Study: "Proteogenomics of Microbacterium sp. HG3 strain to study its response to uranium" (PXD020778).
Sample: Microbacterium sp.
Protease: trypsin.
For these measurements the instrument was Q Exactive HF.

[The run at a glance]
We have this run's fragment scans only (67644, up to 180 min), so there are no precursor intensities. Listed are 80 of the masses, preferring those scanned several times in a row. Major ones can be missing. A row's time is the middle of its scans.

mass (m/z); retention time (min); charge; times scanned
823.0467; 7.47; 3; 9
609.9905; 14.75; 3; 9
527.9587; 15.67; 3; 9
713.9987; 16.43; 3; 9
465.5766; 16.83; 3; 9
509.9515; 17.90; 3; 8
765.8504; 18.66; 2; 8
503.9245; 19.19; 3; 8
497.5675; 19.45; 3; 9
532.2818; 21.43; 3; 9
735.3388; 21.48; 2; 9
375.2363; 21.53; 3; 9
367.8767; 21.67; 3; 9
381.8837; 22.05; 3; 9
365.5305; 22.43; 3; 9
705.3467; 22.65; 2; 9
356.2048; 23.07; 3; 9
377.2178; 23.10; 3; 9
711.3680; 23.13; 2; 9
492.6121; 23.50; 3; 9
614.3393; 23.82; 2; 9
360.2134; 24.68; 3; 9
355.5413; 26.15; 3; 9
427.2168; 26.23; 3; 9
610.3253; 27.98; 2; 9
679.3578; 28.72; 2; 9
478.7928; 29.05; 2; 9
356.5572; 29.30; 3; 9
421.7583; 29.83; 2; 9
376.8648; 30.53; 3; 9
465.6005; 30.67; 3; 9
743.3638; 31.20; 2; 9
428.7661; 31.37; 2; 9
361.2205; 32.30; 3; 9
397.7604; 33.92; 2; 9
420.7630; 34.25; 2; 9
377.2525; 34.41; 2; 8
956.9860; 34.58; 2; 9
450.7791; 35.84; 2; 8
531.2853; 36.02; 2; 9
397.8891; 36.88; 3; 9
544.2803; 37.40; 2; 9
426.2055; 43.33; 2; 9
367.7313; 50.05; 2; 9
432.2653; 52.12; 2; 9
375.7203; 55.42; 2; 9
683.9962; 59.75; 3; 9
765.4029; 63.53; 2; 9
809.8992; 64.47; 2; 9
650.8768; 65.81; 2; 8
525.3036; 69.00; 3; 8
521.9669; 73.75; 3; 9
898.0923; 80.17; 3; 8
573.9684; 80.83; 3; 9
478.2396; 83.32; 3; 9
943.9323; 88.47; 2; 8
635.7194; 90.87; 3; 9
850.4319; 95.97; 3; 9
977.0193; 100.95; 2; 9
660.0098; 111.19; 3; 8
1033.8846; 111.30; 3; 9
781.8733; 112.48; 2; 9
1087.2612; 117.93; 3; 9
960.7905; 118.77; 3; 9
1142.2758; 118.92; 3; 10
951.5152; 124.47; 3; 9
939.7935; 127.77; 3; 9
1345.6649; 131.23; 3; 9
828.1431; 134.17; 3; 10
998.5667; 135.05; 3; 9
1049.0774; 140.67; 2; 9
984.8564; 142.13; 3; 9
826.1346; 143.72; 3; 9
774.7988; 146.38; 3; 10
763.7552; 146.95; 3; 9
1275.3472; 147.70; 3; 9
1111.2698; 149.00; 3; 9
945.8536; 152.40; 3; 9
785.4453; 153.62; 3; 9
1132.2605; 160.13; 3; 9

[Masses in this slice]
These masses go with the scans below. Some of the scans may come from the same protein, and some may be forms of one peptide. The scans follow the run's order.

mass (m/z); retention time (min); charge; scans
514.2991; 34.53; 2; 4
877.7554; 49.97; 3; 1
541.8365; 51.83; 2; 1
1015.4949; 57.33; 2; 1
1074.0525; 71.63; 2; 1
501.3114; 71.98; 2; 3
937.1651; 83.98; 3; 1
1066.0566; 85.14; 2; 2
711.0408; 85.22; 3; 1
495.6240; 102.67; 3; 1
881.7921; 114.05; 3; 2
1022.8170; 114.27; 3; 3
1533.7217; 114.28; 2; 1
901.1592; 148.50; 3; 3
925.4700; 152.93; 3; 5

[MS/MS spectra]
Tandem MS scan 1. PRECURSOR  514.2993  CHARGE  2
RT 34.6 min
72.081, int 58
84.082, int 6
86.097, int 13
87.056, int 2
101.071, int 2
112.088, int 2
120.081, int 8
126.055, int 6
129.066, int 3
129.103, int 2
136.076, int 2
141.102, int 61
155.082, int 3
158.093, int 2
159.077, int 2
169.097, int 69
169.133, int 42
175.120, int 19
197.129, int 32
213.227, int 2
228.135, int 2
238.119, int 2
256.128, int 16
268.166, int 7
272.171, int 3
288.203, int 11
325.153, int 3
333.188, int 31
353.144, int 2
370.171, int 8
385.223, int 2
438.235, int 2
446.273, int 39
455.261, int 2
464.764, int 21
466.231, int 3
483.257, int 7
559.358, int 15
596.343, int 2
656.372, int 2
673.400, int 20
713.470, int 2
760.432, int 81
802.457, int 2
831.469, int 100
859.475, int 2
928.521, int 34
Matched peaks: 175.120: y1 | 333.188: y3 | 446.273: y4 | 559.358: y5 | 673.400: y6 | 760.432: y7 | 831.469: y8 | 928.521: y9 | 464.764: y9^2 | 197.129: b2 | 268.166: b3 | 158.093: y1-NH3 | 656.372: y6-NH3 | 169.133: a2 | 141.102: int(PA-CO) | 159.077: int(AS) | 169.097: int(PA) | 228.135: int(NL) | 238.119: int(PAS-H2O) | 256.128: int(PAS) | 370.171: int(PASN) | 483.257: int(PASNL) | 596.343: int(PASNLL) | 72.081: immonium V | 86.097: immonium L/I | 87.056: immonium N | 112.088: immonium R-NH3
Suggested sequence: VPASNLLGTR 99%

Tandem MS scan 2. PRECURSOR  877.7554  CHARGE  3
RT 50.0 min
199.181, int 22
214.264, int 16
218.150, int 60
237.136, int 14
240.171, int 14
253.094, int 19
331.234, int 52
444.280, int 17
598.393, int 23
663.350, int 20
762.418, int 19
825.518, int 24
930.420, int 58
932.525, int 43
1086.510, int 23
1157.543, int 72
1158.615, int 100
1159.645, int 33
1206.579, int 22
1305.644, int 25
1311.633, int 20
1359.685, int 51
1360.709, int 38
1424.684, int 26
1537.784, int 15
Matched peaks: 331.234: y3 | 663.350: y6 | 762.418: y7 | 932.525: y9 | 1158.615: y11 | 1359.685: y14 | 253.094: b2
Suggested sequence: HDARTDM(ox)C(cam)VGIGGSPEGIVTAC(cam)AIK 80%; HNARTDM(ox)C(cam)VGIGGSPEGIVTAC(cam)AIK via the M+1 peak 5%
More than one sequence is compatible with the scan.

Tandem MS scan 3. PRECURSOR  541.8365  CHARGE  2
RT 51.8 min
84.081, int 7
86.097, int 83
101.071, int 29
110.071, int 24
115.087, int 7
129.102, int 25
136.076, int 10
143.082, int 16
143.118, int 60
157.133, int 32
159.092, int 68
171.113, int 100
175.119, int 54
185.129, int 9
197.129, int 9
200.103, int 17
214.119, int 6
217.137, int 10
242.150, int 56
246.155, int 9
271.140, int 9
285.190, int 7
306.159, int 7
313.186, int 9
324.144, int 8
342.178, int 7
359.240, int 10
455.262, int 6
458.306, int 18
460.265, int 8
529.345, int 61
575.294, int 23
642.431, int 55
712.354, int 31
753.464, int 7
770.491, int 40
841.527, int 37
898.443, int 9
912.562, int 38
Matched peaks: 175.119: y1 | 246.155: y2 | 359.240: y3 | 458.306: y4 | 529.345: y5 | 642.431: y6 | 770.491: y7 | 841.527: y8 | 912.562: y9 | 171.113: b2 | 242.150: b3 | 313.186: b4 | 753.464: y7-NH3 | 143.118: a2 | 285.190: a4 | 115.087: int(AA-CO) | 143.082: int(AA) | 157.133: int(LA-CO) | 185.129: int(LA) | 200.103: int(AQ) | 214.119: int(AAA) | 271.140: int(AAQ) | 342.178: int(AAAQ) | 86.097: immonium L/I | 101.071: immonium Q
Suggested sequence: VAAAQLAVLAR 99%

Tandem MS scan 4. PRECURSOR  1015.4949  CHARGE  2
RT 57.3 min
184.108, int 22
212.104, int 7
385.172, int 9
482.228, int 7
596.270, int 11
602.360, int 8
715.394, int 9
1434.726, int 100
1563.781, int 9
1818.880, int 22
Matched peaks: 602.360: y6 | 1434.726: y14 | 1563.781: y15 | 1818.880: y18 | 212.104: b2 | 596.270: b6 | 184.108: a2 | 385.172: int(PSAE) | 482.228: int(PPSAE)
Suggested sequence: NPPSAEPGTDYAVEVGTAVR 60%; none of these 40%

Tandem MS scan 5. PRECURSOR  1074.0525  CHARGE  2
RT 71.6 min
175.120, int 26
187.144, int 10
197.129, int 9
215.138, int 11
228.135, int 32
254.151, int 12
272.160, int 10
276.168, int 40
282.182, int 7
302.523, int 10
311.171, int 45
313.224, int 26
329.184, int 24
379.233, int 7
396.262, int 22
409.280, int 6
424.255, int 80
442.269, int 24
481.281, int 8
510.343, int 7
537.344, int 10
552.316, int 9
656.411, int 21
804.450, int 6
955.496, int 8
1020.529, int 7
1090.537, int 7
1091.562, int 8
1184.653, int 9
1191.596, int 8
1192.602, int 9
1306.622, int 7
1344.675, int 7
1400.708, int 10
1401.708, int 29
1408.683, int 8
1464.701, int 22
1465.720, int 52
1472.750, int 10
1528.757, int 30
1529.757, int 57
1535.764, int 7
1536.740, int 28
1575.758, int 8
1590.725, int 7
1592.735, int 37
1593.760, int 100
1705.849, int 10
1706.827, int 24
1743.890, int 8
Matched peaks: 175.120: y1 | 276.168: y2 | 656.411: y6 | 1090.537: y10 | 1191.596: y11 | 1306.622: y12 | 1464.701: y14 | 1535.764: y15 | 1592.735: y16 | 1705.849: y17 | 228.135: b3 | 442.269: b5 | 1344.675: b15 | 1400.708: y14-CH4SO | 1528.757: y16-CH4SO | 1575.758: y16-NH3 | 424.255: b5-H2O | 537.344: b6-H2O | 254.151: int(GLT-H2O) | 272.160: int(GLT) | 329.184: int(GGLT) | 1192.602: y11 M+1
Suggested sequence: IGGLTIGAGTDTASEM(ox)GPLITR 95%

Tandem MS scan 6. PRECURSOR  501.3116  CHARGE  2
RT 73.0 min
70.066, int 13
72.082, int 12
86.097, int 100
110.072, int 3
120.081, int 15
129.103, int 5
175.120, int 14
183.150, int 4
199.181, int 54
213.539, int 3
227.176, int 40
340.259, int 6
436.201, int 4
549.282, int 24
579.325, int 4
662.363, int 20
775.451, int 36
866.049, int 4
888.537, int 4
Matched peaks: 175.120: y1 | 436.201: y3 | 549.282: y4 | 662.363: y5 | 775.451: y6 | 888.537: y7 | 227.176: b2 | 340.259: b3 | 199.181: a2 | 86.097: immonium L/I
Suggested sequence: ILLLLTC(cam)R 99%

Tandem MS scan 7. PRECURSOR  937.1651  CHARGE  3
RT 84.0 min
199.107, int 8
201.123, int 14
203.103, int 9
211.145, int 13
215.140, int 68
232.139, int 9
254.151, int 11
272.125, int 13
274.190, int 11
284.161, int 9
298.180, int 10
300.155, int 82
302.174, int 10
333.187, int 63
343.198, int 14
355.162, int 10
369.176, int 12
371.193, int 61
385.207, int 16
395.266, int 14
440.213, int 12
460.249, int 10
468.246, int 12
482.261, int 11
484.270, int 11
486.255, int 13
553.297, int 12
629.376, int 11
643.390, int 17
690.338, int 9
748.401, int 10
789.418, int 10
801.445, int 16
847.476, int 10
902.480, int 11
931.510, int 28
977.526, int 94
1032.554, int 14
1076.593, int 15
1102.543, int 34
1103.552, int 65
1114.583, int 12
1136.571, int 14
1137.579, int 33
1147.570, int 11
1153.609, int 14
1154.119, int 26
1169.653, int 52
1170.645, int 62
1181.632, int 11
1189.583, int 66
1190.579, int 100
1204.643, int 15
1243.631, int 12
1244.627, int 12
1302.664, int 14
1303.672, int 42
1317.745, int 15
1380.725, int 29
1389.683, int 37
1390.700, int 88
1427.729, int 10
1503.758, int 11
Matched peaks: 333.187: y3 | 690.338: y6 | 789.418: y7 | 902.480: y8 | 1169.653: y11 | 215.140: b2 | 302.174: b3 | 1427.729: b14 | 931.510: y18-H2O^2 | 284.161: b3-H2O | 385.207: b4-H2O | 486.255: b5-H2O
Suggested sequence: TLSTTPEQASAARLPDPAVLVLEDGTR via the M+1 peak 85%; TLSTTPEQ(deam)ASAARLPDPAVLVLEDGTR 5%
Either deamidation, or the instrument picked a heavier isotope.

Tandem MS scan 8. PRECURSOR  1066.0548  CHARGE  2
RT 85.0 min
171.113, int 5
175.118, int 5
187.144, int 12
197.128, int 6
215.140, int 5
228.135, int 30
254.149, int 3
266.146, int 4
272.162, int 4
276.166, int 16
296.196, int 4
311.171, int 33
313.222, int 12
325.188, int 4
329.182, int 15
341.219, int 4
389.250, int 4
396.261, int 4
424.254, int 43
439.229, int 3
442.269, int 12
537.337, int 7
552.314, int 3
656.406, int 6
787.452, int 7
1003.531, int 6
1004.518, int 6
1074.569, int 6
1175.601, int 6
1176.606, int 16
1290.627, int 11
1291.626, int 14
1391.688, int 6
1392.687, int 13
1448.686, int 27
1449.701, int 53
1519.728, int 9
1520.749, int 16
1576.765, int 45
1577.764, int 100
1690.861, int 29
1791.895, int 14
Relative to scan 5, the neutral mass is about 16.00 Da lighter. Recurring here: scan 5's b3, b5, y1, y2 and y6. Shifted by that mass: scan 5's y11 to 1175.601, y12 to 1290.627, y14 to 1448.686, y16 to 1576.765.
Matched peaks: 175.118: y1 | 276.166: y2 | 389.250: y3 | 656.406: y6 | 787.452: y7 | 1003.531: y9 | 1074.569: y10 | 1175.601: y11 | 1290.627: y12 | 1391.688: y13 | 1448.686: y14 | 1519.728: y15 | 1576.765: y16 | 171.113: b2 | 228.135: b3 | 341.219: b4 | 442.269: b5 | 424.254: b5-H2O | 537.337: b6-H2O | 313.222: a4 | 187.144: int(LT-CO) | 197.128: int(LT-H2O) | 215.140: int(LT) | 254.149: int(GLT-H2O) | 272.162: int(GLT) | 329.182: int(GGLT) | 1291.626: y12 M+1
Suggested sequence: IGGLTIGAGTDTASEMGPLITR 99%

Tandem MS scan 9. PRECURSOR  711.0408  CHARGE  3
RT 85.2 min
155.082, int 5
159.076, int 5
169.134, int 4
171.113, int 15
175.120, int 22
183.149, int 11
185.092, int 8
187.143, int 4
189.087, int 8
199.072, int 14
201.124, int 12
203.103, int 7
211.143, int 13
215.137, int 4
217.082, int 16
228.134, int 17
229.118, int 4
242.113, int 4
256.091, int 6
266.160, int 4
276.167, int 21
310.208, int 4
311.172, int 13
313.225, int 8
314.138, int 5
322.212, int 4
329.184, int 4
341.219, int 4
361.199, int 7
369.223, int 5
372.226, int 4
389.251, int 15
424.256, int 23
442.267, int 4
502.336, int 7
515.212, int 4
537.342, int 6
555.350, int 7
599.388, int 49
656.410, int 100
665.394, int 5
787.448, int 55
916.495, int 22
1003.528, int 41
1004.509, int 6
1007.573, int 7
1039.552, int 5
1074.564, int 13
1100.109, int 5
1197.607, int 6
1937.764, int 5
The same neutral mass as scan 8, at another charge and at about the same time. The peaks in common include scan 8's b5, y1, y2, y3, y6, y7, y9 and y10.
Matched peaks: 175.120: y1 | 276.167: y2 | 389.251: y3 | 502.336: y4 | 599.388: y5 | 656.410: y6 | 787.448: y7 | 916.495: y8 | 1003.528: y9 | 1074.564: y10 | 171.113: b2 | 228.134: b3 | 341.219: b4 | 442.267: b5 | 555.350: b6 | 372.226: y3-NH3 | 424.256: b5-H2O | 537.342: b6-H2O | 665.394: b8-H2O | 1039.552: b12-H2O | 1197.607: b14-H2O | 313.225: a4 | 155.082: int(GP) | 159.076: int(GT) | 183.149: int(PL-CO) | 187.143: int(LT-CO) | 189.087: int(TD-CO) | 199.072: int(TD-H2O) | 211.143: int(PL) | 215.137: int(LT) | 217.082: int(TD) | 329.184: int(GGLT)
Suggested sequence: IGGLTIGAGTDTASEMGPLITR 99%

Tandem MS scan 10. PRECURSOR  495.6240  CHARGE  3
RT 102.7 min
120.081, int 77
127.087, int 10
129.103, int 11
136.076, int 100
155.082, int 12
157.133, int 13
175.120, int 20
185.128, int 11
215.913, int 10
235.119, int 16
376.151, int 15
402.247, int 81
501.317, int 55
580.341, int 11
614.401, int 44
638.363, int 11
Matched peaks: 175.120: y1 | 402.247: y4 | 501.317: y5 | 614.401: y6 | 155.082: b2 | 580.341: b7 | 127.087: a2 | 157.133: int(LA-CO) | 185.128: int(LA) | 136.076: immonium Y
Suggested sequence: GPLAAVAYQLVGGLR 90%

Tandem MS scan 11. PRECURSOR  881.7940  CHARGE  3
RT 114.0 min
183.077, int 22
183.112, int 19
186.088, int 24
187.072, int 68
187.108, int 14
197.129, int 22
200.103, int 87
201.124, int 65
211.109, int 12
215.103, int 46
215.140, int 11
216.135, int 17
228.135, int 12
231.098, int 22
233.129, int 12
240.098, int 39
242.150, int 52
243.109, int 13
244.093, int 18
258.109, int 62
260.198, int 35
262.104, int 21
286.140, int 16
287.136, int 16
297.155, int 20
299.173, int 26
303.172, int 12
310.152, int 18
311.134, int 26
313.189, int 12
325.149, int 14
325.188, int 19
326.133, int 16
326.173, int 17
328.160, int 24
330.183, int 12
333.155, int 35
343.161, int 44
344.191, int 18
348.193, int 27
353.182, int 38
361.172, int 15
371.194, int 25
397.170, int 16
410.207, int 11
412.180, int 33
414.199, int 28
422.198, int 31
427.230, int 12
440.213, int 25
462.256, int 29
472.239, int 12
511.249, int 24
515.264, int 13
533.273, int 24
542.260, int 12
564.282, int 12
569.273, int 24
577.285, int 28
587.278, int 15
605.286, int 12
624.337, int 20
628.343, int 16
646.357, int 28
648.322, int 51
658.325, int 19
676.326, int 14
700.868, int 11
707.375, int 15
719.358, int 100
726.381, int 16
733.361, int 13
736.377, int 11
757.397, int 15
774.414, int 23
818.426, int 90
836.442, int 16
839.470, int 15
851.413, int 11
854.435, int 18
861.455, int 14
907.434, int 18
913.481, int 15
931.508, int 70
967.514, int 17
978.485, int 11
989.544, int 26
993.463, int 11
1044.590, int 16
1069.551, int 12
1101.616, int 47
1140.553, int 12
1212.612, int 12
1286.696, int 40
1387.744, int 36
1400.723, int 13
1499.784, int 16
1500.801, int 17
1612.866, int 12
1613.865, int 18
Matched peaks: 262.104: y3 | 361.172: y4 | 201.124: b2 | 348.193: b3 | 533.273: b5 | 646.357: b6 | 774.414: b7 | 861.455: b8 | 989.544: b9 | 1400.723: b13 | 700.868: b13^2 | 1499.784: b14 | 1612.866: b15 | 244.093: y3-H2O | 343.161: y4-H2O | 542.260: y6-H2O | 183.112: b2-H2O | 330.183: b3-H2O | 515.264: b5-H2O | 628.343: b6-H2O | 757.397: b7-NH3 | 1613.865: b15 M+1
Suggested sequence: SLFGQLQSKPAQDVLTEIQAQVDAG 99%

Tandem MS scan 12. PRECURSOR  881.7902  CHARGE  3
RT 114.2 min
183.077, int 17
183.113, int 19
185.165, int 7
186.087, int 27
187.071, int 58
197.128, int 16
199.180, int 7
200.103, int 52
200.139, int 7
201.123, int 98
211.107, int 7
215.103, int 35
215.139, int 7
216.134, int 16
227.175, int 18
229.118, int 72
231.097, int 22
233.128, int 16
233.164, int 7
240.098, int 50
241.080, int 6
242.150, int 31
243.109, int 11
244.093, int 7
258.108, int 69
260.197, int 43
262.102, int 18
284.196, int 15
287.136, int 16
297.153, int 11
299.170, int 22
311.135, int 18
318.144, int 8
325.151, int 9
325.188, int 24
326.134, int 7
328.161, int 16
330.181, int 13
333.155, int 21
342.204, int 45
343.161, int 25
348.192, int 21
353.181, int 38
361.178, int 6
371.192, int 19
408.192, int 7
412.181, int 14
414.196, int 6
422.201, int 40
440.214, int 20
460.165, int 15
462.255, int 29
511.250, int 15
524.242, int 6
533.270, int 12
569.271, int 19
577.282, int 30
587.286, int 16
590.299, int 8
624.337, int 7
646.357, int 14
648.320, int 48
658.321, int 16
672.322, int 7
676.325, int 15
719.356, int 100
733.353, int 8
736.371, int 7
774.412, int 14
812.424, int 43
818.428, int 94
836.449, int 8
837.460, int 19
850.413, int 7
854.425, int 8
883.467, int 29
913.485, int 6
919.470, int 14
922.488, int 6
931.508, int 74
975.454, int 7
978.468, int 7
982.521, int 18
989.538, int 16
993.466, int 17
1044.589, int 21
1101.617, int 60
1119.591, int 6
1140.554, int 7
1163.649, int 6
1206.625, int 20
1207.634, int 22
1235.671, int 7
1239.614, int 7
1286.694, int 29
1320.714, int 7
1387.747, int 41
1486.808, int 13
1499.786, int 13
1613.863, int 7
The same precursor as scan 11 and at about the same time. Recurring here: scan 11's b3, b5, b6, b7, b9, b14, y3 and y4.
Matched peaks: 262.102: y3 | 361.178: y4 | 201.123: b2 | 348.192: b3 | 533.270: b5 | 646.357: b6 | 774.412: b7 | 989.538: b9 | 1499.786: b14 | 244.093: y3-H2O | 343.161: y4-H2O | 883.467: y17-NH3^2 | 183.113: b2-H2O | 330.181: b3-H2O | 913.485: b17-NH3^2
Suggested sequence: SLFGQLQSKPAQDVLTEIQAQVDAG 90%
Probably co-isolated: DLLLAAGEQSVLLISHVAPPAGTVDR, charge 3, m/z 881.49; its peaks: 229.118: b2 | 342.204: b3 | 812.424: y8 | 1119.591: y11 | 1206.625: y12

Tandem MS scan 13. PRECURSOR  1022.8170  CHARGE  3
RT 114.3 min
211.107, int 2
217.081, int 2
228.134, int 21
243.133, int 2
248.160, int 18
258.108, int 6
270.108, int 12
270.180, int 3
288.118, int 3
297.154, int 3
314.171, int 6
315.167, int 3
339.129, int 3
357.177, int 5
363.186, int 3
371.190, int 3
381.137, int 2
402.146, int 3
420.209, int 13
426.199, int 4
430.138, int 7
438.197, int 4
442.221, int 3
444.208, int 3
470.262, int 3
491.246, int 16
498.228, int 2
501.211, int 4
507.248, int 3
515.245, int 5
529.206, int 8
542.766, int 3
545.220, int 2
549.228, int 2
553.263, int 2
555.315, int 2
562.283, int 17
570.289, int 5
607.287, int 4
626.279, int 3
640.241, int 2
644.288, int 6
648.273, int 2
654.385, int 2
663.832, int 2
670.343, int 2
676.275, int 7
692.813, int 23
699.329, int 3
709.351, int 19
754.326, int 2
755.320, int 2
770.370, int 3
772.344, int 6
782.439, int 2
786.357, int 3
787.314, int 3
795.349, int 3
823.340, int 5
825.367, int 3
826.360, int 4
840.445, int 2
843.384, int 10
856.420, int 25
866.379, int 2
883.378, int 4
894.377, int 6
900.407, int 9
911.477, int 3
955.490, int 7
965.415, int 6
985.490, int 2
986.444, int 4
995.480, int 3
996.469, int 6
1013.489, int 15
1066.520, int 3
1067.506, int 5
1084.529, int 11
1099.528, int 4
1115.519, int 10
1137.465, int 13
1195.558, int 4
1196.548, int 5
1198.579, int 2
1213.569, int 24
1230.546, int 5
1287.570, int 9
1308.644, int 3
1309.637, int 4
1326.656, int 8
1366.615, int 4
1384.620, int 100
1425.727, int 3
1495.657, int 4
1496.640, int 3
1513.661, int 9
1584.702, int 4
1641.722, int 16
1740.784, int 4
Matched peaks: 248.160: y2 | 363.186: y3 | 420.209: y4 | 491.246: y5 | 562.283: y6 | 709.351: y7 | 856.420: y8 | 955.490: y9 | 1115.519: y10 | 1230.546: y11 | 1287.570: y12 | 1384.620: y13 | 692.813: y13^2 | 1513.661: y14 | 1584.702: y15 | 1641.722: y16 | 1740.784: y17 | 228.134: b2 | 315.167: b3 | 444.208: b4 | 515.245: b5 | 644.288: b6 | 772.344: b7 | 843.384: b8 | 900.407: b9 | 1013.489: b10 | 1084.529: b11 | 1213.569: b12 | 1326.656: b13 | 1425.727: b14 | 1366.615: y13-H2O | 1495.657: y14-H2O | 1496.640: y14-NH3 | 211.107: b2-NH3 | 297.154: b3-H2O | 426.199: b4-H2O | 626.279: b6-H2O | 755.320: b7-NH3 | 825.367: b8-H2O | 826.360: b8-NH3 | 883.378: b9-NH3 | 995.480: b10-H2O | 996.469: b10-NH3 | 1066.520: b11-H2O | 1067.506: b11-NH3 | 1195.558: b12-H2O | 1196.548: b12-NH3 | 1308.644: b13-H2O | 1309.637: b13-NH3 | 985.490: a10 | 217.081: int(SE) | 243.133: int(EL) | 258.108: int(EQ) | 270.108: int(PGD) | 270.180: int(LVG) | 288.118: int(SEA) | 314.171: int(LAE) | 357.177: int(VGAE) | 371.190: int(GLAE) | 430.138: int(PGDC(cam)) | 529.206: int(PGDC(cam)V) | 676.275: int(PGDC(cam)VF)
Suggested sequence: NLSEAEQAGLAELVGAEPGDC(cam)VFFAAGDTK 99%

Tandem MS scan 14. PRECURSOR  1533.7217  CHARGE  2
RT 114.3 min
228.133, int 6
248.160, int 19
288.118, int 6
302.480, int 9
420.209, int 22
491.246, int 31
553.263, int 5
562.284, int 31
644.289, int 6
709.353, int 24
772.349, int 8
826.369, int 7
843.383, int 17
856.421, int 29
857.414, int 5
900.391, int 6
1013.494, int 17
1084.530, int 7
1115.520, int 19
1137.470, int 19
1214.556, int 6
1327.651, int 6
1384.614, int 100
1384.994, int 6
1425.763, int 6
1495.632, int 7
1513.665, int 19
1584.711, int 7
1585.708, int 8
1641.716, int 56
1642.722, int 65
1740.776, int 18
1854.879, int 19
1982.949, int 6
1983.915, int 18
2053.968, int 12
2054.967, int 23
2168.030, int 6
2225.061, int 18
The same neutral mass as scan 13, in a different charge state and at about the same time. Recurring here: that scan's y7, y8, y10, y13, y14, y15, y16 and y17.
Matched peaks: 248.160: y2 | 420.209: y4 | 491.246: y5 | 562.284: y6 | 709.353: y7 | 856.421: y8 | 1115.520: y10 | 1384.614: y13 | 1513.665: y14 | 1584.711: y15 | 1641.716: y16 | 1740.776: y17 | 2053.968: y20 | 228.133: b2 | 644.289: b6 | 772.349: b7 | 843.383: b8 | 1013.494: b10 | 1084.530: b11 | 1495.632: y14-H2O | 826.369: b8-NH3 | 288.118: int(SEA) | 1585.708: y15 M+1 | 1642.722: y16 M+1 | 2054.967: y20 M+1
Suggested sequence: NLSEAEQAGLAELVGAEPGDC(cam)VFFAAGDTK 99%

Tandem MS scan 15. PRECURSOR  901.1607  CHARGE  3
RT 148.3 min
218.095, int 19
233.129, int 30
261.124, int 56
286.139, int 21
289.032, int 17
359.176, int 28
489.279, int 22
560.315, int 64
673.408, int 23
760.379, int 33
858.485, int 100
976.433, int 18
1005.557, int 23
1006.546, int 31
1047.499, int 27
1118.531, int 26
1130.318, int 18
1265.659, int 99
Matched peaks: 489.279: y5 | 560.315: y6 | 673.408: y7 | 858.485: y9 | 1005.557: y10 | 1265.659: y12 | 233.129: int(PY-CO) | 261.124: int(PY) | 286.139: int(TSP)
Suggested sequence: GTSPVIALLVADIADPYFGQIASGVAR 60%; none of these 40%

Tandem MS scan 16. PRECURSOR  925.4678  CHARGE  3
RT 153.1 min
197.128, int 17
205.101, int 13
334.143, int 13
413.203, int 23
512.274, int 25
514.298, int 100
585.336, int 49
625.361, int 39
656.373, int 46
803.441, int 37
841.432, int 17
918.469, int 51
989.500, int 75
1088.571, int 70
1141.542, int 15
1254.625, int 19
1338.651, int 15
Matched peaks: 514.298: y4 | 585.336: y5 | 656.373: y6 | 803.441: y7 | 918.469: y8 | 989.500: y9 | 1088.571: y10 | 197.128: b2 | 413.203: b4 | 512.274: b5 | 625.361: b6 | 841.432: b8 | 1141.542: b11 | 1254.625: b12 | 1338.651: b13-NH3 | 334.143: int(TMT)
Suggested sequence: PVTDVITDADNLTMTVVADFAAPIER 99%

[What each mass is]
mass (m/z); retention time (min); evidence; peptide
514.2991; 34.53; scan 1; VPASNLLGTR
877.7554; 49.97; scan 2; HDARTDM(ox)C(cam)VGIGGSPEGIVTAC(cam)AIK (uncertain)
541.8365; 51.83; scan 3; VAAAQLAVLAR
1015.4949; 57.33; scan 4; NPPSAEPGTDYAVEVGTAVR (uncertain)
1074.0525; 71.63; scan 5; IGGLTIGAGTDTASEM(ox)GPLITR
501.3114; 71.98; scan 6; ILLLLTC(cam)R
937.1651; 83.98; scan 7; TLSTTPEQASAARLPDPAVLVLEDGTR via the M+1 peak
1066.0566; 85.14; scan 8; IGGLTIGAGTDTASEMGPLITR
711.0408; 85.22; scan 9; IGGLTIGAGTDTASEMGPLITR
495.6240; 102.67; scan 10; GPLAAVAYQLVGGLR
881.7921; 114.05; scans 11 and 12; SLFGQLQSKPAQDVLTEIQAQVDAG
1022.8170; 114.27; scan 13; NLSEAEQAGLAELVGAEPGDC(cam)VFFAAGDTK
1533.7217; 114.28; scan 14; NLSEAEQAGLAELVGAEPGDC(cam)VFFAAGDTK
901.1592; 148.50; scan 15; GTSPVIALLVADIADPYFGQIASGVAR (uncertain)
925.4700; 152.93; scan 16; PVTDVITDADNLTMTVVADFAAPIER